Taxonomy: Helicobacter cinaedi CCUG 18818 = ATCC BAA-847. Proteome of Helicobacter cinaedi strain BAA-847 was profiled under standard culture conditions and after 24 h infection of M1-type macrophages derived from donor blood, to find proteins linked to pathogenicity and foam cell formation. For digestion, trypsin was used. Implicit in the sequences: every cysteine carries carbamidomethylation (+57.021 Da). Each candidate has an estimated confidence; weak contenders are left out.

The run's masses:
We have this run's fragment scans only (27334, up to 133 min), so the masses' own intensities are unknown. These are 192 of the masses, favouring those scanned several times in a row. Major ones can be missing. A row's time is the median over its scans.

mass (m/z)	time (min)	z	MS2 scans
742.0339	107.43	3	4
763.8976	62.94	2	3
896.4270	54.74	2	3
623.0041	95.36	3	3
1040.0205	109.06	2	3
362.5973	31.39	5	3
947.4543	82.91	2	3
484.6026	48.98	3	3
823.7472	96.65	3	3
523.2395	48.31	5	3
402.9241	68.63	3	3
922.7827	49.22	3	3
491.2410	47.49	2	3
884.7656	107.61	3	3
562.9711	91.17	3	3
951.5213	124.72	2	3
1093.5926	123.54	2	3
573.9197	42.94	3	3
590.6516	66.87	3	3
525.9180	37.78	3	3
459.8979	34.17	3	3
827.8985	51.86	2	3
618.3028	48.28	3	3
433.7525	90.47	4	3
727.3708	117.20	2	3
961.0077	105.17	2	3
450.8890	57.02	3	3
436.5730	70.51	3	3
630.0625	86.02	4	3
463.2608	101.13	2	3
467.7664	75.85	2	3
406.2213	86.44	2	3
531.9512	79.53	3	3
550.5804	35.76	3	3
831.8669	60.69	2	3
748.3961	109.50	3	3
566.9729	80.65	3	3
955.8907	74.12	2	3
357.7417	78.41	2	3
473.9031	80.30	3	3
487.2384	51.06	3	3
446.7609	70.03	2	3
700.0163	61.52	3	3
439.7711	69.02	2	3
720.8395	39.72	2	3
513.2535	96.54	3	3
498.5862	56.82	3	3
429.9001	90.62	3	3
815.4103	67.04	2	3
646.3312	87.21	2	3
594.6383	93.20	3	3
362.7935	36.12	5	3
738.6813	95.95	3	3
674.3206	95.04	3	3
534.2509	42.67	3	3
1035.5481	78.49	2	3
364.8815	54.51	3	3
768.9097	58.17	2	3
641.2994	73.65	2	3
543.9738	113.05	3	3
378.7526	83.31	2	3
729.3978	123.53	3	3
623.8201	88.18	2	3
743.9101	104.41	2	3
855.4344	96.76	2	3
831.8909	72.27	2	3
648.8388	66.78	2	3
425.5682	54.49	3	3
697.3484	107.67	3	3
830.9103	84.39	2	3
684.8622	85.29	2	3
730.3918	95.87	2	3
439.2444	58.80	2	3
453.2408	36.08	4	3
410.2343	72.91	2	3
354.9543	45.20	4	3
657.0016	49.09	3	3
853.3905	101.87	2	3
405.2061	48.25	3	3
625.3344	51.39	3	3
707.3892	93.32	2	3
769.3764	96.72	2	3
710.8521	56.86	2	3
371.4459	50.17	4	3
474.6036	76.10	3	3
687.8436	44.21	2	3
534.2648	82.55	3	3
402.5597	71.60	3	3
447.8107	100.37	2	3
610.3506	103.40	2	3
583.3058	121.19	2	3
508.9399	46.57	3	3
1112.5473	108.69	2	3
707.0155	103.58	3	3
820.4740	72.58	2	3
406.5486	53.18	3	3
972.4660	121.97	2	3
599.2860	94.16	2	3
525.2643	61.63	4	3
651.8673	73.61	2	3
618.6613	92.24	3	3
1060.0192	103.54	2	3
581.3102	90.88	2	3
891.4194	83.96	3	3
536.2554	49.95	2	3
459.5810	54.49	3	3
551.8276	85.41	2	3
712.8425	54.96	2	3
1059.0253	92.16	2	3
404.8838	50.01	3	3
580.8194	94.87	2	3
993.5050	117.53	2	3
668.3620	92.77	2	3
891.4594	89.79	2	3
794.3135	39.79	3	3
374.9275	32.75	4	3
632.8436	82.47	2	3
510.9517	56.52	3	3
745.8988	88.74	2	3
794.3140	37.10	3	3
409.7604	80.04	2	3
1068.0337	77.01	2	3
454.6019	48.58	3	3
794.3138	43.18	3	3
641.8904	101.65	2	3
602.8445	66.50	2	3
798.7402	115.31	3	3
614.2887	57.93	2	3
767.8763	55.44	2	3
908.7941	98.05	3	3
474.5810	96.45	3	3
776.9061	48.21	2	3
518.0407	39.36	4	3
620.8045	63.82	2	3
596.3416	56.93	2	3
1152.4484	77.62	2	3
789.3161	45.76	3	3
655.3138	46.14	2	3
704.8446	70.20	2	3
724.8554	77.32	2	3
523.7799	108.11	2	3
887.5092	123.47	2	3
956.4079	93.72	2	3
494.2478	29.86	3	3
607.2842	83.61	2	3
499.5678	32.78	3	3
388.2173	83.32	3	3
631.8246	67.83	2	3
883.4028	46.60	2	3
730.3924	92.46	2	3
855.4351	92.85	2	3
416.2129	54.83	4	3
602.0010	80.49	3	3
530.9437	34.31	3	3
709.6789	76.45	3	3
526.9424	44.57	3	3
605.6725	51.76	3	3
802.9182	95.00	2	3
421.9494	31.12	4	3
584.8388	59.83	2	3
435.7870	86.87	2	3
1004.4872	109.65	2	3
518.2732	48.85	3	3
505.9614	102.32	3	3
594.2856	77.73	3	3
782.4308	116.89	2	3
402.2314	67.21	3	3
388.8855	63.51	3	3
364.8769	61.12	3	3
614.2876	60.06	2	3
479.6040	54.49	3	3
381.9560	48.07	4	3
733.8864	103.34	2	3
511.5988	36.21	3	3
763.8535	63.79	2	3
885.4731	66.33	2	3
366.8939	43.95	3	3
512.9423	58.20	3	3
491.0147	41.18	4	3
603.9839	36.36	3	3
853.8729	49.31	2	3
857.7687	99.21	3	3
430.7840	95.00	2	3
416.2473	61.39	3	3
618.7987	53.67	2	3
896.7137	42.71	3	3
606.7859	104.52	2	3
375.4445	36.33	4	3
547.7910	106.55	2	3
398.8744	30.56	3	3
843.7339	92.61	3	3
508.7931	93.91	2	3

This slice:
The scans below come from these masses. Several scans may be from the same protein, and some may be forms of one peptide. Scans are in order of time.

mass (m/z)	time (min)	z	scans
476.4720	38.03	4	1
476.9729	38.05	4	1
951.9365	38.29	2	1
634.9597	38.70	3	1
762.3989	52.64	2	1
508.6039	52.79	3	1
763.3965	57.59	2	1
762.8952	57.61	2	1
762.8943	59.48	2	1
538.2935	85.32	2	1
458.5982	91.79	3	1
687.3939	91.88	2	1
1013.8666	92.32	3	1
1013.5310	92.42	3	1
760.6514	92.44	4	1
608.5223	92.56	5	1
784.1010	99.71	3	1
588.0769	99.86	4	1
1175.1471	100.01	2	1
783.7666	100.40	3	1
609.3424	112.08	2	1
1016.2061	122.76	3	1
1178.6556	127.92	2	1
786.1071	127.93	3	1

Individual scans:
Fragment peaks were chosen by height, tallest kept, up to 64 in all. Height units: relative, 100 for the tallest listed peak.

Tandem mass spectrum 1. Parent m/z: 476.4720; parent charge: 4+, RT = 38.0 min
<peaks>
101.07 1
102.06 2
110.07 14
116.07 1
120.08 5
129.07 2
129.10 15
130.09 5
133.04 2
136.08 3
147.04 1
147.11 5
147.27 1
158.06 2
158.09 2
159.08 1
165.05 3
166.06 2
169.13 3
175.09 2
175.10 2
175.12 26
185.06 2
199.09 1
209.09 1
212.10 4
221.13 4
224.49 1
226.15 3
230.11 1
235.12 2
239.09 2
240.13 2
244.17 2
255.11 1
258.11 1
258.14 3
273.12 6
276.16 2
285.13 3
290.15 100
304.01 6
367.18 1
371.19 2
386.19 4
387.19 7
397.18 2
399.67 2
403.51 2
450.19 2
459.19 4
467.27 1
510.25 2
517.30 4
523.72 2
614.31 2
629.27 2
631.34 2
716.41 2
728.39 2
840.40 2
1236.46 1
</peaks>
Best match: TFHAGDKCEEPNLQEK
Certainty: almost certain
Alternatives: none
Fragment ions: 101.07 (imm Q), 102.06 (imm E), 110.07 (imm H), 120.08 (imm F), 129.10 (y(1)-H2O), 130.09 (y(1)-NH3), 133.04 (imm C(cam)), 147.11 (y(1)), 221.13 (a(2)), 258.14 (y(2)-H2O), 276.16 (y(2)), 371.19 (int. LQE), 386.19 (b(3)), 387.19 (y(3)-NH3), 450.19 (b(8)-H2O++), 517.30 (y(4)), 523.72 (b(9)++), 614.31 (y(5)-NH3), 629.27 (b(6)), 631.34 (y(5)), 728.39 (y(6)), 840.40 (y(7)-NH3)

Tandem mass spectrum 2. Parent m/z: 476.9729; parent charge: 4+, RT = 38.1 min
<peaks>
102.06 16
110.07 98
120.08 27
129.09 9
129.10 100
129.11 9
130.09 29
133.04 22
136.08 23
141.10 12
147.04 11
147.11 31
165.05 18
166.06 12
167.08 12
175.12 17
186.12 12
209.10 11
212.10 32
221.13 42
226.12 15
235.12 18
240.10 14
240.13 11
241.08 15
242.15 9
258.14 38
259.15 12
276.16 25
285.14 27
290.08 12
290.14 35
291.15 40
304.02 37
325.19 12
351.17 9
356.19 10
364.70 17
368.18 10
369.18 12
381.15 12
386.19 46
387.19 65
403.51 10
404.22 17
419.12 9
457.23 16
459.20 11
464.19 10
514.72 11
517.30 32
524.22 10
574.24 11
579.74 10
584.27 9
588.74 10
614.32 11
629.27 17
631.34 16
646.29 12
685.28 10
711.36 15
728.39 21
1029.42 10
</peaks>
Best match: TFHAGDKCEEPNLQEK selected as M+2
Certainty: almost certain
Alternatives: none
Fragment ions: 102.06 (imm E), 110.07 (imm H), 120.08 (imm F), 129.10 (y(1)-H2O), 130.09 (y(1)-NH3), 133.04 (imm C(cam)), 147.11 (y(1)), 209.10 (int. HA), 212.10 (int. PN), 221.13 (a(2)), 242.15 (int. LQ), 258.14 (y(2)-H2O), 259.15 (y(4)++), 276.16 (y(2)), 285.14 (int. FH), 290.08 (int. CE), 325.19 (int. PNL), 356.19 (y(6)-NH3++), 364.70 (y(6)++), 368.18 (b(3)-H2O), 381.15 (int. HAGD), 387.19 (y(3)-NH3), 404.22 (y(3)), 419.12 (int. CEE), 457.23 (b(4)), 459.20 (b(8)++), 514.72 (b(9)-H2O++), 517.30 (y(4)), 579.74 (b(10)-NH3++), 614.32 (y(5)-NH3), 629.27 (b(6)), 631.34 (y(5)), 685.28 (b(12)-NH3++), 711.36 (y(6)-NH3), 728.39 (y(6)), 1029.42 (b(9)-NH3)

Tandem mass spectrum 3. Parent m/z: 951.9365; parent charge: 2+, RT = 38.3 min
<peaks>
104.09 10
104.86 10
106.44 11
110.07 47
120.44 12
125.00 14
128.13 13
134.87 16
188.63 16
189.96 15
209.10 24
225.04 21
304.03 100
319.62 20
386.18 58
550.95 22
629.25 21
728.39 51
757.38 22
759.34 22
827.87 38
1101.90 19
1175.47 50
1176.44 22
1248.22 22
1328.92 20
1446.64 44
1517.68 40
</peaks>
The same neutral mass as scan 1, at another charge and at about the same time. Recurring here: that scan's b(3), b(6) and y(6).
Best match: TFHAGDKCEEPNLQEK
Certainty: highly likely
Alternatives: none
Fragment ions: 110.07 (imm H), 209.10 (int. HA), 386.18 (b(3)), 629.25 (b(6)), 728.39 (y(6)), 757.38 (b(7)), 759.34 (y(13)++), 827.87 (y(14)++), 1175.47 (b(10)), 1446.64 (y(12)), 1517.68 (y(13))

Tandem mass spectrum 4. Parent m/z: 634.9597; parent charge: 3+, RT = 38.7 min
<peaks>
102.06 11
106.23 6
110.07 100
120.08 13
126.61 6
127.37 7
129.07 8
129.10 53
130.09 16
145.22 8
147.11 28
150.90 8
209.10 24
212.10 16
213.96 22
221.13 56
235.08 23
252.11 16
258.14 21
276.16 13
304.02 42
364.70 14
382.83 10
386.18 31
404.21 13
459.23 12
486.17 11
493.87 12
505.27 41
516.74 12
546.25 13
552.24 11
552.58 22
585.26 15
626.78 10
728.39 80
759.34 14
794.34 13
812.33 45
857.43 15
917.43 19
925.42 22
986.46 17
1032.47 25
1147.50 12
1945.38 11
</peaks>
The same neutral mass as scan 3, in a different charge state and at about the same time. The peaks in common include scan 3's b(3), y(6) and y(13)++.
Best match: TFHAGDKCEEPNLQEK
Certainty: highly likely
Alternatives: none
Fragment ions: 102.06 (imm E), 110.07 (imm H), 120.08 (imm F), 129.07 (int. AG), 129.10 (y(1)-H2O), 130.09 (y(1)-NH3), 147.11 (y(1)), 209.10 (int. HA), 212.10 (int. PN), 221.13 (a(2)), 258.14 (y(2)-H2O), 276.16 (y(2)), 364.70 (y(6)++), 386.18 (b(3)), 404.21 (y(3)), 728.39 (y(6)), 759.34 (y(13)++), 857.43 (y(7))

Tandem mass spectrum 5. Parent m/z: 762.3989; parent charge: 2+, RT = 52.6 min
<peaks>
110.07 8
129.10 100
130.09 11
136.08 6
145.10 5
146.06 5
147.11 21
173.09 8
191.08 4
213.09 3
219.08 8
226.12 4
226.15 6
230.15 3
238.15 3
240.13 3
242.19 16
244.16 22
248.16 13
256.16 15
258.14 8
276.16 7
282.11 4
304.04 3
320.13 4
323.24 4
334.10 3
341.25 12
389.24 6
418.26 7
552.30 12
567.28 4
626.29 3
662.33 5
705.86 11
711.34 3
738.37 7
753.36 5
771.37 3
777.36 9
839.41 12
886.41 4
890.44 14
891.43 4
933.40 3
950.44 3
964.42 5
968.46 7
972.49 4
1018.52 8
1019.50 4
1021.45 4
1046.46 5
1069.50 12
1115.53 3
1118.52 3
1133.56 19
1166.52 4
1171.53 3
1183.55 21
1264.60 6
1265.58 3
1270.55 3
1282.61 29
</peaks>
Best match: IKVNTETGEYLEK
Certainty: almost certain
Alternatives: none
Fragment ions: 129.10 (y(1)-H2O), 130.09 (y(1)-NH3), 136.08 (imm Y), 147.11 (y(1)), 242.19 (b(2)), 258.14 (y(2)-H2O), 276.16 (y(2)), 323.24 (b(3)-H2O), 341.25 (b(3)), 389.24 (y(3)), 552.30 (y(4)), 705.86 (y(12)++), 738.37 (y(6)), 839.41 (y(7)), 950.44 (y(8)-H2O), 968.46 (y(8)), 1069.50 (y(9)), 1166.52 (y(10)-NH3), 1183.55 (y(10)), 1264.60 (y(11)-H2O), 1265.58 (y(11)-NH3), 1282.61 (y(11))

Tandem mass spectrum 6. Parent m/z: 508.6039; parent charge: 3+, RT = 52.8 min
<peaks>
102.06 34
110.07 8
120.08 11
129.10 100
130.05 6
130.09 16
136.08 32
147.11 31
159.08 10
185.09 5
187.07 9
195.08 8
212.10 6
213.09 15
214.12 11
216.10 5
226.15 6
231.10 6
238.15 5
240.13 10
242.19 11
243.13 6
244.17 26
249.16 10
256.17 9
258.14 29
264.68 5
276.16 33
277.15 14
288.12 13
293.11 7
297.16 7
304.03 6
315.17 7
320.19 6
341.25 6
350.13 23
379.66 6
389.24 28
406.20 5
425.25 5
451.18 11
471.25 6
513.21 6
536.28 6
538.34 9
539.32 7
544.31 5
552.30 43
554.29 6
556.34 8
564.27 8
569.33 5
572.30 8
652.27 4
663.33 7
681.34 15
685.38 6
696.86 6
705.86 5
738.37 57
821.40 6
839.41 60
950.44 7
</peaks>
Same neutral mass as scan 5, in a different charge state and at about the same time. Recurring here: scan 5's b(3), y(1), y(2), y(3), y(4), y(6), y(7) and y(12)++.
Best match: IKVNTETGEYLEK
Certainty: almost certain
Alternatives: none
Fragment ions: 102.06 (imm E), 129.10 (y(1)-H2O), 130.09 (y(1)-NH3), 136.08 (imm Y), 147.11 (y(1)), 159.08 (int. TG), 187.07 (int. GE), 213.09 (int. TE-H2O), 214.12 (int. VN), 216.10 (int. NT), 231.10 (int. TE), 242.19 (b(2)), 243.13 (int. LE), 249.16 (int. YL-CO), 258.14 (y(2)-H2O), 276.16 (y(2)), 277.15 (int. YL), 288.12 (int. ETG), 293.11 (int. EY), 297.16 (int. VNT-H2O), 315.17 (int. VNT), 341.25 (b(3)), 350.13 (int. GEY), 389.24 (y(3)), 406.20 (int. EYL), 451.18 (int. TGEY), 538.34 (b(5)-H2O), 539.32 (b(5)-NH3), 552.30 (y(4)), 556.34 (b(5)), 663.33 (y(5)-H2O), 681.34 (y(5)), 696.86 (y(12)-H2O++), 705.86 (y(12)++), 738.37 (y(6)), 821.40 (y(7)-H2O), 839.41 (y(7)), 950.44 (y(8)-H2O)

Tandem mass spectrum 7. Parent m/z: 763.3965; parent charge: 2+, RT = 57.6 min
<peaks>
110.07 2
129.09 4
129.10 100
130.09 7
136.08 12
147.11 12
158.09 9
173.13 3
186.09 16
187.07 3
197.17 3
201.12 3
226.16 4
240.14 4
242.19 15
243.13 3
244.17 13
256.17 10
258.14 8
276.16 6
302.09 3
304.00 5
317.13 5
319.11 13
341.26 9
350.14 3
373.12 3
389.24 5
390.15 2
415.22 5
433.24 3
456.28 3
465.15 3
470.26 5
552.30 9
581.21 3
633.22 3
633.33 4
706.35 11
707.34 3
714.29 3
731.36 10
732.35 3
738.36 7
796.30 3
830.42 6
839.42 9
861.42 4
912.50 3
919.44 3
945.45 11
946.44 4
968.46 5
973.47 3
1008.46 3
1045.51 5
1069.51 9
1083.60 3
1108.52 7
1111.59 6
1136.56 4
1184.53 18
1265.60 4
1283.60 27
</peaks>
Best match: IKVN[Deamidated]TETGEYLEK selected as M+1
Certainty: highly likely
Alternatives: none
Fragment ions: 129.10 (y(1)-H2O), 130.09 (y(1)-NH3), 136.08 (imm Y), 147.11 (y(1)), 242.19 (b(2)), 258.14 (y(2)-H2O), 276.16 (y(2)), 341.26 (b(3)), 350.14 (int. GEY), 389.24 (y(3)), 456.28 (b(4)), 552.30 (y(4)), 706.35 (y(12)++), 738.36 (y(6)), 839.42 (y(7)), 968.46 (y(8)), 973.47 (b(9)), 1069.51 (y(9)), 1136.56 (b(10)), 1184.53 (y(10)), 1265.60 (y(11)-H2O), 1283.60 (y(11))

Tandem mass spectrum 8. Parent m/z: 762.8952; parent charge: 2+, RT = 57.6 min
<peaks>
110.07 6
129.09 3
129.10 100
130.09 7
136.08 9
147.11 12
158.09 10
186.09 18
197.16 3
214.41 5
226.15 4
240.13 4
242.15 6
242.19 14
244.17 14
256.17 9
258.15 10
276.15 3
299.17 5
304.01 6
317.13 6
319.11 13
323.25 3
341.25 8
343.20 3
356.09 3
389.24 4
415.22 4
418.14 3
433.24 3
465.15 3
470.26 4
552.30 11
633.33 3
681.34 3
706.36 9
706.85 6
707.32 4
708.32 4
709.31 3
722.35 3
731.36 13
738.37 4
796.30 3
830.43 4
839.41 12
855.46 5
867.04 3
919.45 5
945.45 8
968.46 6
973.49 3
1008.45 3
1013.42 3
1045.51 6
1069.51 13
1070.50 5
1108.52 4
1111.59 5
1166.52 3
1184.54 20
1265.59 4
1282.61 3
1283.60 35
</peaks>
Relative to scan 6, the neutral mass is about 0.99 Da heavier. The peaks in common include scan 6's b(3), y(1), y(2), y(3), y(4), y(5), y(6) and y(7). Shifted by that mass, divided by the ion's charge: that scan's y(12)++ to 706.36.
Best match: IKVN[Deamidated]TETGEYLEK
Certainty: almost certain
Alternatives: none
Fragment ions: 129.10 (y(1)-H2O), 130.09 (y(1)-NH3), 136.08 (imm Y), 147.11 (y(1)), 242.19 (b(2)), 258.15 (y(2)-H2O), 276.15 (y(2)), 323.25 (b(3)-H2O), 341.25 (b(3)), 343.20 (int. KVN[Deamidated]), 389.24 (y(3)), 552.30 (y(4)), 681.34 (y(5)), 706.36 (y(12)++), 738.37 (y(6)), 839.41 (y(7)), 968.46 (y(8)), 973.49 (b(9)), 1069.51 (y(9)), 1166.52 (y(10)-H2O), 1184.54 (y(10)), 1265.59 (y(11)-H2O), 1283.60 (y(11))

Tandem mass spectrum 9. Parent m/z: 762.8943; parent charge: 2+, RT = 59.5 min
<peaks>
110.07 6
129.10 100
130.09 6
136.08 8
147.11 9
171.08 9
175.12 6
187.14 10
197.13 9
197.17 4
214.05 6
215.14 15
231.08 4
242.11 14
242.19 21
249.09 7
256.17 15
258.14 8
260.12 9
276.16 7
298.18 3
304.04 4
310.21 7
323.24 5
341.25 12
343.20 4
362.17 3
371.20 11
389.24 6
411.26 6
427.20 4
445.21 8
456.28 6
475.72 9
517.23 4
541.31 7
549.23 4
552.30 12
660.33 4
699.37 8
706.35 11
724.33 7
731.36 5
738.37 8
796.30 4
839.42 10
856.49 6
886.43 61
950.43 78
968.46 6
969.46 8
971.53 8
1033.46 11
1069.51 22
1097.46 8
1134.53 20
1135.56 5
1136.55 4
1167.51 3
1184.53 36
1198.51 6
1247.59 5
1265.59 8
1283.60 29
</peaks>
The same precursor as scan 8, but 2 min later. Recurring here: that scan's y(4), y(6), y(7), y(8), y(9), y(10), y(11) and y(12)++.
Best match: IKVN[Deamidated]TETGEYLEK
Certainty: almost certain
Alternatives: none
Fragment ions: 129.10 (y(1)-H2O), 130.09 (y(1)-NH3), 136.08 (imm Y), 147.11 (y(1)), 242.19 (b(2)), 258.14 (y(2)-H2O), 276.16 (y(2)), 323.24 (b(3)-H2O), 341.25 (b(3)), 343.20 (int. KVN[Deamidated]), 389.24 (y(3)), 456.28 (b(4)), 552.30 (y(4)), 706.35 (y(12)++), 738.37 (y(6)), 839.42 (y(7)), 968.46 (y(8)), 1069.51 (y(9)), 1136.55 (b(10)), 1167.51 (y(10)-NH3), 1184.53 (y(10)), 1265.59 (y(11)-H2O), 1283.60 (y(11))

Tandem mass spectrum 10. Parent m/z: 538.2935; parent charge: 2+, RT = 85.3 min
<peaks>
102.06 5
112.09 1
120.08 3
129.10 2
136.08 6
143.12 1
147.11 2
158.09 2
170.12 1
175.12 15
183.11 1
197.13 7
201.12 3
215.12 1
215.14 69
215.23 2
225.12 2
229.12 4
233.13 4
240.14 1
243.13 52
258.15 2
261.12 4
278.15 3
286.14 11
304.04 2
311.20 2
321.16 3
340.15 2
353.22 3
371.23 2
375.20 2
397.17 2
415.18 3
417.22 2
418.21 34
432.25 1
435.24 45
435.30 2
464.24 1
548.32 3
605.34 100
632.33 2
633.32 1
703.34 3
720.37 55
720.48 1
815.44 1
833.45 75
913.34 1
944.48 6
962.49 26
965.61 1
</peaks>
Best match: IEIDGIPYR
Certainty: almost certain
Alternatives: none
Fragment ions: 102.06 (imm E), 112.09 (imm R-NH3), 136.08 (imm Y), 158.09 (y(1)-NH3), 175.12 (y(1)), 201.12 (int. ID-CO), 215.14 (a(2)), 225.12 (b(2)-H2O), 229.12 (int. ID), 233.13 (int. PY-CO), 243.13 (b(2)), 261.12 (int. PY), 286.14 (int. IDG), 321.16 (y(2)-NH3), 415.18 (int. EIDG), 417.22 (y(3)-H2O), 418.21 (y(3)-NH3), 435.24 (y(3)), 548.32 (y(4)), 605.34 (y(5)), 703.34 (y(6)-NH3), 720.37 (y(6)), 815.44 (y(7)-H2O), 833.45 (y(7)), 944.48 (y(8)-H2O), 962.49 (y(8))

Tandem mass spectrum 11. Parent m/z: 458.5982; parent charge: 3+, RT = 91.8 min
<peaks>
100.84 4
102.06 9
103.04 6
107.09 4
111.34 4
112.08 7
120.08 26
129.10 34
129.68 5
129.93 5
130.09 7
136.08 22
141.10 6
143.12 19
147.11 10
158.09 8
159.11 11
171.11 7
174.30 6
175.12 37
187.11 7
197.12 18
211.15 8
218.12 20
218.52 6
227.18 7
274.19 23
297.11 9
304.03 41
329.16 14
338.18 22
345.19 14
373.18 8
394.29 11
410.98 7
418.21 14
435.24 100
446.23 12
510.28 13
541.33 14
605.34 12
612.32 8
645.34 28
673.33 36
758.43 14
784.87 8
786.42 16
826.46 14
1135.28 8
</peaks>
Against scan 10, the neutral mass is about 298.20 Da heavier. Shared peaks include scan 10's y(1), y(3) and y(5). Shifted by that mass: scan 10's b(2) to 541.33 (b(5) here).
Best match: GLKIEIDGIPYR
Certainty: almost certain
Alternatives: none
Fragment ions: 102.06 (imm E), 136.08 (imm Y), 141.10 (b(3)-H2O++), 143.12 (a(2)), 158.09 (y(1)-NH3), 171.11 (b(2)), 175.12 (y(1)), 211.15 (int. IP), 218.12 (y(3)++), 338.18 (y(2)), 394.29 (b(4)-H2O), 418.21 (y(3)-NH3), 435.24 (y(3)), 541.33 (b(5)), 605.34 (y(5)), 826.46 (b(8))

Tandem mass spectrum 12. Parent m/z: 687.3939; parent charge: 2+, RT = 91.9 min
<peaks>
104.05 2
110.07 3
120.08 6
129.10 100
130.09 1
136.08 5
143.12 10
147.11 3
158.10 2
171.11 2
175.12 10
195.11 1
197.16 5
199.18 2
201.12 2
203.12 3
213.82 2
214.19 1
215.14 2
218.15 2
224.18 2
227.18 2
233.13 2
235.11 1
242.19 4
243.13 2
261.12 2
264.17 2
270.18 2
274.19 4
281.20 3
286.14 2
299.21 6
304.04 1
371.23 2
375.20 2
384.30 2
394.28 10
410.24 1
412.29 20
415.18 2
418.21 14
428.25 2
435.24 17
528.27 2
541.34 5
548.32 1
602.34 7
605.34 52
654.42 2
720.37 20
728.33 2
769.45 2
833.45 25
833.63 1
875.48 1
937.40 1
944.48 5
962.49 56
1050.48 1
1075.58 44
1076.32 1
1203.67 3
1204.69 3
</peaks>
The same neutral mass as scan 11, in a different charge state and at about the same time. Shared peaks include that scan's b(2), b(5), y(1), y(3) and y(5).
Best match: GLKIEIDGIPYR
Certainty: almost certain
Alternatives: none
Fragment ions: 136.08 (imm Y), 143.12 (a(2)), 171.11 (b(2)), 175.12 (y(1)), 214.19 (int. LK-CO), 215.14 (int. IE-CO), 233.13 (int. PY-CO), 242.19 (int. LK), 243.13 (int. IE), 261.12 (int. PY), 281.20 (b(3)-H2O), 286.14 (int. IDG), 299.21 (b(3)), 371.23 (int. KIE), 384.30 (a(4)), 394.28 (b(4)-H2O), 412.29 (b(4)), 415.18 (int. EIDG), 418.21 (y(3)-NH3), 435.24 (y(3)), 541.34 (b(5)), 548.32 (y(4)), 602.34 (y(10)++), 605.34 (y(5)), 654.42 (b(6)), 720.37 (y(6)), 769.45 (b(7)), 833.45 (y(7)), 944.48 (y(8)-H2O), 962.49 (y(8)), 1075.58 (y(9)), 1203.67 (y(10))

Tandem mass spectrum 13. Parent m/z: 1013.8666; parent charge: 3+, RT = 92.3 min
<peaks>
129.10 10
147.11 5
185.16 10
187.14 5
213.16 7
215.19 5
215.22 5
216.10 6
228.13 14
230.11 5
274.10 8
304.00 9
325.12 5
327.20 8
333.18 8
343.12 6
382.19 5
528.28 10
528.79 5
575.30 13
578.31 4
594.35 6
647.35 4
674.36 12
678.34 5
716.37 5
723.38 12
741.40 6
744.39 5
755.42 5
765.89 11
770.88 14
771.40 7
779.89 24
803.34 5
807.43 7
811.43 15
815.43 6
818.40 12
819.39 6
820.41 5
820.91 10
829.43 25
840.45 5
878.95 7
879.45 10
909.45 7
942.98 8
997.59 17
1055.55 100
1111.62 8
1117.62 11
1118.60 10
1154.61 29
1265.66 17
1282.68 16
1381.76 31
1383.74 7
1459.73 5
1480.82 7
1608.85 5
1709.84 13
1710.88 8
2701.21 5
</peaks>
Best match: GDTSSGGKKPATLETGAVVQVPFHVLEGEK selected as M+1
Certainty: highly likely
Alternatives: none
Fragment ions: 129.10 (y(1)-H2O), 147.11 (y(1)), 185.16 (int. VL-CO), 213.16 (int. VL), 228.13 (int. VQ), 230.11 (int. TGA), 274.10 (b(3)), 327.20 (int. VVQ), 333.18 (y(3)), 343.12 (b(4)-H2O), 382.19 (int. PFH), 528.28 (y(9)++), 575.30 (y(5)), 674.36 (y(6)), 723.38 (int. PFHVLE), 770.88 (b(17)-H2O++), 779.89 (b(17)++), 811.43 (y(7)), 818.40 (b(9)), 820.41 (b(18)-H2O++), 820.91 (b(18)-NH3++), 829.43 (b(18)++), 878.95 (b(19)++), 879.45 (b(19)++ iso1), 942.98 (b(20)++), 1055.55 (y(9)), 1154.61 (y(10)), 1265.66 (y(11)-NH3), 1282.68 (y(11)), 1381.76 (y(12)), 1480.82 (y(13)), 1608.85 (y(15))

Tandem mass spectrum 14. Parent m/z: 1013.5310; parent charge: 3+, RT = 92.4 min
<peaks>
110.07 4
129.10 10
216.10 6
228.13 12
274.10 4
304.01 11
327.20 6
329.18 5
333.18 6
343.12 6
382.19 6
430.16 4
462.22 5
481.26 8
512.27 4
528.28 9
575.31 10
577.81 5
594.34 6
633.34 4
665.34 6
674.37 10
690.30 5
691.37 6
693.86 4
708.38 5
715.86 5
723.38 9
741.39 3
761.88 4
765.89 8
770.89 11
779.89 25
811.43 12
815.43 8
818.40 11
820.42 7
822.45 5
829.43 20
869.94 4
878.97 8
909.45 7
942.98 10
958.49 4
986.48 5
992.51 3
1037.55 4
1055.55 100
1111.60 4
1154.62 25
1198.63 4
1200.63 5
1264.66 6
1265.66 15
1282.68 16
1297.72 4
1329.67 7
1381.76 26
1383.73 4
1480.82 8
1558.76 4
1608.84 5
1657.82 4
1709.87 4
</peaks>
Best match: GDTSSGGKKPATLETGAVVQVPFHVLEGEK
Certainty: almost certain
Alternatives: none
Fragment ions: 110.07 (imm H), 129.10 (y(1)-H2O), 228.13 (int. VQ), 274.10 (b(3)), 327.20 (int. VVQ), 329.18 (y(6)-NH3++), 333.18 (y(3)), 343.12 (b(4)-H2O), 382.19 (int. PFH), 430.16 (b(5)-H2O), 462.22 (y(4)), 481.26 (int. VPFH), 512.27 (int. PATLE), 528.28 (y(9)++), 575.31 (y(5)), 577.81 (y(10)++), 594.34 (int. PFHVL), 633.34 (y(11)-NH3++), 665.34 (b(14)++), 674.37 (y(6)), 690.30 (b(8)), 691.37 (y(12)++), 715.86 (b(15)++), 723.38 (int. PFHVLE), 770.89 (b(17)-H2O++), 779.89 (b(17)++), 811.43 (y(7)), 818.40 (b(9)), 820.42 (b(18)-H2O++), 829.43 (b(18)++), 869.94 (b(19)-H2O++), 878.97 (b(19)++), 942.98 (b(20)++), 958.49 (y(8)), 986.48 (b(11)), 992.51 (b(21)++), 1037.55 (y(9)-H2O), 1055.55 (y(9)), 1154.62 (y(10)), 1200.63 (b(13)), 1264.66 (y(11)-H2O), 1265.66 (y(11)-NH3), 1282.68 (y(11)), 1329.67 (b(14)), 1381.76 (y(12)), 1480.82 (y(13)), 1558.76 (b(17)), 1608.84 (y(15)), 1657.82 (b(18))

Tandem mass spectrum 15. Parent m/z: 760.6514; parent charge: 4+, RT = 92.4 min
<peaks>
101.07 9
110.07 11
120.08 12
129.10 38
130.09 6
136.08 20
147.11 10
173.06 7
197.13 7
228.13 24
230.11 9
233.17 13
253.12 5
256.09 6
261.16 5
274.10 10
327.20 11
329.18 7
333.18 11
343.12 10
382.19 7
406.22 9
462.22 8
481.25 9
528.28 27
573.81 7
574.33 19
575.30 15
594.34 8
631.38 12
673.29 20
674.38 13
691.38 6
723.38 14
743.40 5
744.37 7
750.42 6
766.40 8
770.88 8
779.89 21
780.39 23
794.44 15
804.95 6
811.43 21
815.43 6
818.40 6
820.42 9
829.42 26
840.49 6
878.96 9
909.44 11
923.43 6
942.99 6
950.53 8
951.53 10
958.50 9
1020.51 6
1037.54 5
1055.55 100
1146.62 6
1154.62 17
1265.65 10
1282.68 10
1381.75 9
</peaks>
Best match: GDTSSGGKKPATLETGAVVQVPFHVLEGEK selected as M+1
Certainty: almost certain
Alternatives: none
Fragment ions: 101.07 (imm Q), 110.07 (imm H), 120.08 (imm F), 129.10 (y(1)-H2O), 130.09 (y(1)-NH3), 147.11 (y(1)), 173.06 (b(2)), 197.13 (int. VP), 228.13 (int. VQ), 230.11 (int. TGA), 256.09 (b(3)-H2O), 274.10 (b(3)), 327.20 (int. VVQ), 329.18 (int. TGAV), 333.18 (y(3)), 343.12 (b(4)-H2O), 382.19 (int. PFH), 406.22 (y(7)++), 462.22 (y(4)), 481.25 (int. VPFH), 528.28 (y(9)++), 575.30 (y(5)), 594.34 (int. PFHVL), 691.38 (y(12)++), 723.38 (int. PFHVLE), 744.37 (b(16)++), 770.88 (b(17)-H2O++), 779.89 (b(17)++), 780.39 (b(17)++ iso1), 804.95 (y(15)++), 811.43 (y(7)), 818.40 (b(9)), 820.42 (b(18)-H2O++), 829.42 (b(18)++), 878.96 (b(19)++), 942.99 (b(20)++), 958.50 (y(8)), 1037.54 (y(9)-H2O), 1055.55 (y(9)), 1154.62 (y(10)), 1265.65 (y(11)-NH3), 1282.68 (y(11)), 1381.75 (y(12))

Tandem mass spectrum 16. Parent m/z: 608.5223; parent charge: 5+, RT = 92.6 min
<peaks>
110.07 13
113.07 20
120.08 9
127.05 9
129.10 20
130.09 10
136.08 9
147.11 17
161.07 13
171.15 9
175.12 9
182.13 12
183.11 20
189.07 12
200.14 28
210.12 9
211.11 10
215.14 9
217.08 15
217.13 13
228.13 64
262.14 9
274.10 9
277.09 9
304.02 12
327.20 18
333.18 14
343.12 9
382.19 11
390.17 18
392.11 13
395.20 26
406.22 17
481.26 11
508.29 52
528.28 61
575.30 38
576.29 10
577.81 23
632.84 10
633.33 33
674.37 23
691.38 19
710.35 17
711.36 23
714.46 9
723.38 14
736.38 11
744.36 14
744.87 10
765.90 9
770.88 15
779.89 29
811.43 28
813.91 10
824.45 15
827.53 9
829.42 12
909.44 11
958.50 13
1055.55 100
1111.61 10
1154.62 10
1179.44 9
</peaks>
The same neutral mass as scan 14, in a different charge state and at about the same time. Recurring here: that scan's y(6), y(7), y(8), y(9), y(9)++, y(10), y(10)++ and y(12)++.
Best match: GDTSSGGKKPATLETGAVVQVPFHVLEGEK
Certainty: highly likely
Alternatives: none
Fragment ions: 110.07 (imm H), 120.08 (imm F), 129.10 (y(1)-H2O), 130.09 (y(1)-NH3), 147.11 (y(1)), 200.14 (int. VQ-CO), 215.14 (int. TL), 217.08 (int. DT), 228.13 (int. VQ), 274.10 (b(3)), 327.20 (int. VVQ), 333.18 (y(3)), 343.12 (b(4)-H2O), 382.19 (int. PFH), 406.22 (y(7)++), 481.26 (int. VPFH), 528.28 (y(9)++), 575.30 (y(5)), 577.81 (y(10)++), 632.84 (y(11)-H2O++), 633.33 (y(11)-NH3++), 674.37 (y(6)), 691.38 (y(12)++), 723.38 (int. PFHVLE), 770.88 (b(17)-H2O++), 779.89 (b(17)++), 811.43 (y(7)), 829.42 (b(18)++), 958.50 (y(8)), 1055.55 (y(9)), 1154.62 (y(10))

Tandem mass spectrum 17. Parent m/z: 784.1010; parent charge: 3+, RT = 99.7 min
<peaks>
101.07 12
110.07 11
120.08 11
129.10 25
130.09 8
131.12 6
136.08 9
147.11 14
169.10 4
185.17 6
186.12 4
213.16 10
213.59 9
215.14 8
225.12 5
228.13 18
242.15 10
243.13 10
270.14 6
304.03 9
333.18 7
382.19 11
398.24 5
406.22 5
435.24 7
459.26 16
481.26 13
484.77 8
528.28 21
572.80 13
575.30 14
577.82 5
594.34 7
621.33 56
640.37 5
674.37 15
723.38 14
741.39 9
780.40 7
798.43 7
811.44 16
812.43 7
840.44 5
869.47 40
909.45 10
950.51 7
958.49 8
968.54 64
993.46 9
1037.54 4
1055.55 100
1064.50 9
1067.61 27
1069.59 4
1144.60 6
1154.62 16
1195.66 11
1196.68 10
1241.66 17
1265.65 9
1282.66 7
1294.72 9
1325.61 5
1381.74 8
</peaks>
Best match: KPATLETGAVVQVPFHVLEGEK selected as M+1
Certainty: almost certain
Alternatives: none
Fragment ions: 101.07 (imm Q), 110.07 (imm H), 120.08 (imm F), 129.10 (y(1)-H2O), 130.09 (y(1)-NH3), 147.11 (y(1)), 169.10 (int. PA), 185.17 (int. VL-CO), 213.16 (int. VL), 215.14 (int. TL), 225.12 (int. LE-H2O), 228.13 (int. VQ), 243.13 (int. LE), 270.14 (int. PAT), 333.18 (y(3)), 382.19 (int. PFH), 398.24 (b(4)), 406.22 (y(7)++), 435.24 (b(9)++), 481.26 (int. VPFH), 484.77 (b(10)++), 528.28 (y(9)++), 575.30 (y(5)), 577.82 (y(10)++), 594.34 (int. PFHVL), 640.37 (b(6)), 674.37 (y(6)), 723.38 (int. PFHVLE), 798.43 (b(8)), 811.44 (y(7)), 869.47 (b(9)), 950.51 (b(10)-H2O), 958.49 (y(8)), 968.54 (b(10)), 1037.54 (y(9)-H2O), 1055.55 (y(9)), 1067.61 (b(11)), 1154.62 (y(10)), 1195.66 (b(12)), 1265.65 (y(11)-NH3), 1282.66 (y(11)), 1294.72 (b(13)), 1381.74 (y(12))

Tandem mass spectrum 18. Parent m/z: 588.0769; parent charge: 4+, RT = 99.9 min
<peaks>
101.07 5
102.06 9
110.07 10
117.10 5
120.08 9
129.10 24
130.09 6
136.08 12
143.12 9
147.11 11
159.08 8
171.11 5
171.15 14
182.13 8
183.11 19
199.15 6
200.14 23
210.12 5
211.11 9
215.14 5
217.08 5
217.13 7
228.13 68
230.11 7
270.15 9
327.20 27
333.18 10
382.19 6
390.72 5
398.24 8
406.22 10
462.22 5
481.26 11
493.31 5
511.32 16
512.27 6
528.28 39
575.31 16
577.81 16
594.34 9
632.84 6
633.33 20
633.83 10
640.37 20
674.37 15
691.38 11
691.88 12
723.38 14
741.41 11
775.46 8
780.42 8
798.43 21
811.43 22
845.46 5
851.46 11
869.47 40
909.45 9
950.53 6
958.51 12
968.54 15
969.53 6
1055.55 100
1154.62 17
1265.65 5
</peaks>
Against scan 14, this peptide measures about 689.29 Da lighter. Recurring here: scan 14's y(6), y(7), y(8), y(9), y(9)++, y(10), y(10)++ and y(12)++. Moved by the same mass: that scan's b(14) to 640.37 (b(6) here), b(17) to 869.47 (b(9) here), b(18) to 968.54 (b(10) here).
Best match: KPATLETGAVVQVPFHVLEGEK
Certainty: highly likely
Alternatives: none
Fragment ions: 101.07 (imm Q), 102.06 (imm E), 110.07 (imm H), 120.08 (imm F), 129.10 (y(1)-H2O), 130.09 (y(1)-NH3), 143.12 (int. AV-CO), 147.11 (y(1)), 159.08 (int. TG), 171.11 (int. AV), 171.15 (int. VV-CO), 199.15 (int. VV), 200.14 (int. VQ-CO), 215.14 (int. TL), 228.13 (int. VQ), 230.11 (int. TGA), 270.15 (int. PAT), 327.20 (int. VVQ), 333.18 (y(3)), 382.19 (int. PFH), 390.72 (b(8)-H2O++), 398.24 (b(4)), 406.22 (y(7)++), 462.22 (y(4)), 481.26 (int. VPFH), 493.31 (b(5)-H2O), 511.32 (b(5)), 512.27 (int. PATLE), 528.28 (y(9)++), 575.31 (y(5)), 577.81 (y(10)++), 594.34 (int. PFHVL), 632.84 (y(11)-H2O++), 633.33 (y(11)-NH3++), 640.37 (b(6)), 674.37 (y(6)), 691.38 (y(12)++), 691.88 (y(12)++ iso1), 723.38 (int. PFHVLE), 741.41 (b(7)), 780.42 (b(8)-H2O), 798.43 (b(8)), 811.43 (y(7)), 851.46 (b(9)-H2O), 869.47 (b(9)), 950.53 (b(10)-H2O), 958.51 (y(8)), 968.54 (b(10)), 1055.55 (y(9)), 1154.62 (y(10)), 1265.65 (y(11)-NH3)

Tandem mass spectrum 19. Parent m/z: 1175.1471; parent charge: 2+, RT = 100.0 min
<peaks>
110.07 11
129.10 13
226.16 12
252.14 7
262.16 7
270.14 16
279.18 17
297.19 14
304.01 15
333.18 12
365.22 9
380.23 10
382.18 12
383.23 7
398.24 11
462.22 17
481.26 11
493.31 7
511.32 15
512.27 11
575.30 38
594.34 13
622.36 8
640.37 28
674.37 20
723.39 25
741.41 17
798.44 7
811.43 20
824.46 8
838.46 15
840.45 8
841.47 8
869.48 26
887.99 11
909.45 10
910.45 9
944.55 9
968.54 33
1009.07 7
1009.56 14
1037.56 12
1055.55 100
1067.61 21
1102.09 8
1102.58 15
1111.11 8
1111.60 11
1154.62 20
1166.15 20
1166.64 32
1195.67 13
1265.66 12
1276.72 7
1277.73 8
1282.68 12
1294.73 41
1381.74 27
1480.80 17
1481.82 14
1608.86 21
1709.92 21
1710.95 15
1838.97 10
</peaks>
The same neutral mass as scan 18, in a different charge state and at about the same time. The peaks in common include that scan's b(10), y(3), y(4), y(5), y(6), y(7), y(9) and y(10).
Best match: KPATLETGAVVQVPFHVLEGEK
Certainty: almost certain
Alternatives: none
Fragment ions: 110.07 (imm H), 129.10 (y(1)-H2O), 226.16 (b(2)), 252.14 (int. PAT-H2O), 270.14 (int. PAT), 279.18 (b(3)-H2O), 297.19 (b(3)), 333.18 (y(3)), 380.23 (b(4)-H2O), 382.18 (int. PFH), 383.23 (int. PATL), 398.24 (b(4)), 462.22 (y(4)), 493.31 (b(5)-H2O), 511.32 (b(5)), 575.30 (y(5)), 594.34 (int. PFHVL), 622.36 (b(6)-H2O), 640.37 (b(6)), 674.37 (y(6)), 723.39 (int. PFHVLE), 741.41 (b(7)), 798.44 (b(8)), 811.43 (y(7)), 838.46 (b(16)++), 869.48 (b(9)), 887.99 (b(17)++), 944.55 (b(18)++), 968.54 (b(10)), 1009.07 (b(19)++), 1037.56 (b(20)++), 1055.55 (y(9)), 1067.61 (b(11)), 1102.09 (b(21)++), 1102.58 (y(21)-NH3++), 1111.11 (y(21)++), 1154.62 (y(10)), 1166.15 (p-H2O++), 1166.64 (p-NH3++), 1195.67 (b(12)), 1265.66 (y(11)-NH3), 1276.72 (b(13)-H2O), 1277.73 (b(13)-NH3), 1282.68 (y(11)), 1294.73 (b(13)), 1381.74 (y(12)), 1480.80 (y(13)), 1608.86 (y(15)), 1709.92 (y(16)), 1838.97 (y(17))

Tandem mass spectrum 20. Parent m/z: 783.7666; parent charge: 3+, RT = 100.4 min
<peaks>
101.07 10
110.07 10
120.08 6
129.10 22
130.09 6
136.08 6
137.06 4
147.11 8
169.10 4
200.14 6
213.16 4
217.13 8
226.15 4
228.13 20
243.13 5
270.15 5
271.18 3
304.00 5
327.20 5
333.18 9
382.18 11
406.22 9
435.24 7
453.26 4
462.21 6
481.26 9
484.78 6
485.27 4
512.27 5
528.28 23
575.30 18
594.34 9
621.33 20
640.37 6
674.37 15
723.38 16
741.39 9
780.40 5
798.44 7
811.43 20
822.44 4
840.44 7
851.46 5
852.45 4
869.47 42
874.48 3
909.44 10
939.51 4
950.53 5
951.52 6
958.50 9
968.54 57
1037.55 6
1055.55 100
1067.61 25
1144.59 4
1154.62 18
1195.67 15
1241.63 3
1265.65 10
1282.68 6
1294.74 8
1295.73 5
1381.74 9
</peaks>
The same neutral mass as scan 18, at another charge. The peaks in common include scan 18's y(5), y(6), y(7), y(7)++, y(8), y(9), y(9)++ and y(10).
Best match: KPATLETGAVVQVPFHVLEGEK
Certainty: almost certain
Alternatives: none
Fragment ions: 101.07 (imm Q), 110.07 (imm H), 120.08 (imm F), 129.10 (y(1)-H2O), 130.09 (y(1)-NH3), 147.11 (y(1)), 169.10 (int. PA), 200.14 (int. VQ-CO), 213.16 (int. VL), 226.15 (b(2)), 228.13 (int. VQ), 243.13 (int. LE), 270.15 (int. PAT), 327.20 (int. VVQ), 333.18 (y(3)), 382.18 (int. PFH), 406.22 (y(7)++), 435.24 (b(9)++), 462.21 (y(4)), 481.26 (int. VPFH), 484.78 (b(10)++), 512.27 (int. PATLE), 528.28 (y(9)++), 575.30 (y(5)), 594.34 (int. PFHVL), 640.37 (b(6)), 674.37 (y(6)), 723.38 (int. PFHVLE), 798.44 (b(8)), 811.43 (y(7)), 851.46 (b(9)-H2O), 852.45 (b(9)-NH3), 869.47 (b(9)), 950.53 (b(10)-H2O), 951.52 (b(10)-NH3), 958.50 (y(8)), 968.54 (b(10)), 1037.55 (y(9)-H2O), 1055.55 (y(9)), 1067.61 (b(11)), 1154.62 (y(10)), 1195.67 (b(12)), 1265.65 (y(11)-NH3), 1282.68 (y(11)), 1294.74 (b(13)), 1381.74 (y(12))

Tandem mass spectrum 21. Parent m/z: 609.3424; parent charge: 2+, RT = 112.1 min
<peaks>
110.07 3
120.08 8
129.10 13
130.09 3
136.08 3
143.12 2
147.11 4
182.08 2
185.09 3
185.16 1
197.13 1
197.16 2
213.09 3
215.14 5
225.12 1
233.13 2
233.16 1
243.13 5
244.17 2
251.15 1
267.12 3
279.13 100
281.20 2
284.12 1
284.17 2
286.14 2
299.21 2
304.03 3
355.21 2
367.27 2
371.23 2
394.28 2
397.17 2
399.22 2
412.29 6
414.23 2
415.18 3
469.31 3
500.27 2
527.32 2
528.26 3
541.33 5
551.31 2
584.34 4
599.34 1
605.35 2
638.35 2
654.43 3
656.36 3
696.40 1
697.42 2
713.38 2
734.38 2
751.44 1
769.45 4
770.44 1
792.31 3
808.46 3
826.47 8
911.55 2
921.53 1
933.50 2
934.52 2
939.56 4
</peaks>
Compared with scan 11, the neutral mass is about 156.10 Da lighter. Shared peaks include scan 11's b(5) and b(8). Moved by the same mass: that scan's y(2) to 182.08 (y(1) here), y(3) to 279.13 (y(2) here).
Best match: GLKIEIDGIPY
Certainty: almost certain
Alternatives: none
Fragment ions: 136.08 (imm Y), 143.12 (a(2)), 182.08 (y(1)), 215.14 (int. IE-CO), 225.12 (int. IE-H2O), 243.13 (int. IE), 279.13 (y(2)), 281.20 (b(3)-H2O), 286.14 (int. IDG), 299.21 (b(3)), 371.23 (int. KIE), 394.28 (b(4)-H2O), 399.22 (int. IDGI), 412.29 (b(4)), 415.18 (int. EIDG), 541.33 (b(5)), 751.44 (b(7)-H2O), 769.45 (b(7)), 808.46 (b(8)-H2O), 826.47 (b(8)), 911.55 (a(9)), 921.53 (b(9)-H2O), 939.56 (b(9))

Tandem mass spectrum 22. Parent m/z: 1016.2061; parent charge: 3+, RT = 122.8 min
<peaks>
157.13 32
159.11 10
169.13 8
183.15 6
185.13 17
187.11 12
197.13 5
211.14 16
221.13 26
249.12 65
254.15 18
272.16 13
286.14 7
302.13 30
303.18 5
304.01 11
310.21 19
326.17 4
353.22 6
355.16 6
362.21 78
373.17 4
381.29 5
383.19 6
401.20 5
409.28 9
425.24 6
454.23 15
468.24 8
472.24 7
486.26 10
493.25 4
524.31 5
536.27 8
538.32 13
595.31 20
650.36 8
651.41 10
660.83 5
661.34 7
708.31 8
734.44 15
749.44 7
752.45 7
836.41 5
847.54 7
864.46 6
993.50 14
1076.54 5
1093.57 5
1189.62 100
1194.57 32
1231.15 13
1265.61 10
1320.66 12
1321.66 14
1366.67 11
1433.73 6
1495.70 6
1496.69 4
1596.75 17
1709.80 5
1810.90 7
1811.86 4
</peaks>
Best match: AISVDVPLVVELTITETAPNFKGDTSSGGK selected as M+1
Certainty: almost certain
Alternatives: none
Fragment ions: 157.13 (a(2)), 185.13 (b(2)), 187.11 (y(2)-NH3), 254.15 (b(3)-H2O), 272.16 (b(3)), 302.13 (int. SVD), 310.21 (int. VPL), 353.22 (b(4)-H2O), 401.20 (int. SVDV), 409.28 (int. VPLV), 425.24 (int. DVPL), 468.24 (b(5)-H2O), 486.26 (b(5)), 536.27 (y(6)), 538.32 (int. PLVVE), 651.41 (int. PLVVEL), 708.31 (y(8)), 836.41 (y(9)), 1076.54 (y(21)++), 1194.57 (y(12)), 1231.15 (y(24)++), 1265.61 (y(13)), 1366.67 (y(14)), 1495.70 (y(15)), 1596.75 (y(16)), 1709.80 (y(17)), 1810.90 (y(18))

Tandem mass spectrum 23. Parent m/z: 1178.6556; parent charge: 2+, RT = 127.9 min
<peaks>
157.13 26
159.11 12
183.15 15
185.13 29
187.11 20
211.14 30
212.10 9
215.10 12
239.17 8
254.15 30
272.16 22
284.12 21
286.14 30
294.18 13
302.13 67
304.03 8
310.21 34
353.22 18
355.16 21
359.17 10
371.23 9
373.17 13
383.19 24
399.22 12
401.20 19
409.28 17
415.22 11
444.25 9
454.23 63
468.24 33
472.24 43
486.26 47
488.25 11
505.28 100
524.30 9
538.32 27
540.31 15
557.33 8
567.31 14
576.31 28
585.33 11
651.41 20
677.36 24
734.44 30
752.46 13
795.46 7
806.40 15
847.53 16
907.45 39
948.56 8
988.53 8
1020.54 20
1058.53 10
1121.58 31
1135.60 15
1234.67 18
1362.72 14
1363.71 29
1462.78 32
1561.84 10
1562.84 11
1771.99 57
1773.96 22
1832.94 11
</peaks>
Best match: AISVDVPLVVELTITETAPNFK
Certainty: almost certain
Alternatives: none
Fragment ions: 157.13 (a(2)), 159.11 (int. SV-CO), 183.15 (int. PL-CO), 185.13 (b(2)), 187.11 (int. SV), 211.14 (int. PL), 212.10 (int. PN), 215.10 (int. VD), 254.15 (b(3)-H2O), 272.16 (b(3)), 284.12 (int. SVD-H2O), 294.18 (y(2)), 302.13 (int. SVD), 310.21 (int. VPL), 353.22 (b(4)-H2O), 359.17 (int. PNF), 371.23 (b(4)), 401.20 (int. SVDV), 409.28 (int. VPLV), 415.22 (int. ISVD), 468.24 (b(5)-H2O), 486.26 (b(5)), 488.25 (y(4)-NH3), 505.28 (y(4)), 538.32 (int. PLVVE), 557.33 (a(6)), 567.31 (b(6)-H2O), 576.31 (y(5)), 585.33 (b(6)), 651.41 (int. PLVVEL), 677.36 (y(6)), 795.46 (b(8)), 806.40 (y(7)), 907.45 (y(8)), 1020.54 (y(9)), 1121.58 (y(10)), 1234.67 (y(11)), 1363.71 (y(12)), 1462.78 (y(13)), 1561.84 (y(14)), 1562.84 (y(14) iso1), 1771.99 (y(16))

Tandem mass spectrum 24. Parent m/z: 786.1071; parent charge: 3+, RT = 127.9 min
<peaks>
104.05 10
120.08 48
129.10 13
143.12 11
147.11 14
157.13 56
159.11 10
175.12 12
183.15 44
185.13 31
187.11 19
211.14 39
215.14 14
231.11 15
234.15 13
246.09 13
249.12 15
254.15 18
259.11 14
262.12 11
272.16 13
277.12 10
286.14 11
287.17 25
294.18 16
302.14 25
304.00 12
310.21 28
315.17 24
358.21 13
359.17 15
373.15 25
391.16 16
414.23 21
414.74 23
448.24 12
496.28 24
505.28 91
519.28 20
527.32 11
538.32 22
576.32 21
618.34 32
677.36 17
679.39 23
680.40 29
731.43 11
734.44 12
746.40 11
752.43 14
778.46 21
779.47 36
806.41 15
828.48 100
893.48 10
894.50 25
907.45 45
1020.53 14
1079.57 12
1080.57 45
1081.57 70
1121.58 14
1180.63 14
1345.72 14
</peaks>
Same neutral mass as scan 23, at another charge and at about the same time. The peaks in common include scan 23's y(2), y(4), y(5), y(6), y(7), y(8), y(9) and y(10).
Best match: AISVDVPLVVELTITETAPNFK
Certainty: almost certain
Alternatives: none
Fragment ions: 120.08 (imm F), 129.10 (y(1)-H2O), 147.11 (y(1)), 157.13 (a(2)), 185.13 (b(2)), 254.15 (b(3)-H2O), 272.16 (b(3)), 294.18 (y(2)), 302.14 (int. SVD), 310.21 (int. VPL), 359.17 (int. PNF), 505.28 (y(4)), 538.32 (int. PLVVE), 576.32 (y(5)), 677.36 (y(6)), 806.41 (y(7)), 907.45 (y(8)), 1020.53 (y(9)), 1121.58 (y(10))
Likely also present: EFNVWDVPFLFR, charge 2, m/z 784.90; its peaks: 175.12 (y(1)), 277.12 (b(2)), 391.16 (b(3)), 679.39 (y(5)), 778.46 (y(6)), 893.48 (y(7)), 1079.57 (y(8))

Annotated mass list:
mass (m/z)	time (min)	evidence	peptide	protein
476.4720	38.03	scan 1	TFHAGDKCEEPNLQEK	efp
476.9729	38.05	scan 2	TFHAGDKCEEPNLQEK selected as M+2	efp
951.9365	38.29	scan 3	TFHAGDKCEEPNLQEK	efp
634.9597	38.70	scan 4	TFHAGDKCEEPNLQEK	efp
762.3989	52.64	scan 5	IKVNTETGEYLEK	efp
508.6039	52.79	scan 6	IKVNTETGEYLEK	efp
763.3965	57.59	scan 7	IKVN[Deamidated]TETGEYLEK selected as M+1	efp
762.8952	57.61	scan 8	IKVN[Deamidated]TETGEYLEK	efp
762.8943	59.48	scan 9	IKVN[Deamidated]TETGEYLEK	efp
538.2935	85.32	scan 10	IEIDGIPYR	efp
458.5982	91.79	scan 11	GLKIEIDGIPYR	efp
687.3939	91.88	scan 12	GLKIEIDGIPYR	efp
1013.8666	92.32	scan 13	GDTSSGGKKPATLETGAVVQVPFHVLEGEK selected as M+1	efp
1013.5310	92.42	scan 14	GDTSSGGKKPATLETGAVVQVPFHVLEGEK	efp
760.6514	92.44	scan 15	GDTSSGGKKPATLETGAVVQVPFHVLEGEK selected as M+1	efp
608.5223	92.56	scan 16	GDTSSGGKKPATLETGAVVQVPFHVLEGEK	efp
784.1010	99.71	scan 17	KPATLETGAVVQVPFHVLEGEK selected as M+1	efp
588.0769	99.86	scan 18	KPATLETGAVVQVPFHVLEGEK	efp
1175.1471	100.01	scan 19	KPATLETGAVVQVPFHVLEGEK	efp
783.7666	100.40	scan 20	KPATLETGAVVQVPFHVLEGEK	efp
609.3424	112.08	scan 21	GLKIEIDGIPY	efp
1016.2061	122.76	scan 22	AISVDVPLVVELTITETAPNFKGDTSSGGK selected as M+1	efp
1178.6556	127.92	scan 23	AISVDVPLVVELTITETAPNFK	efp
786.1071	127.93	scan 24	AISVDVPLVVELTITETAPNFK	efp

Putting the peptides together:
- Scans 1, 2, 3, 4, 5, 6, 7, 8, 9, 10, 11, 12, 13, 14, 15, 16, 17, 18, 19, 20, 21, 22, 23 and 24: 9 peptides of Elongation factor P (efp, A0AAI8MLU7). These scans cover residues 11-22, 54-69 and 121-185 of its 187 residues.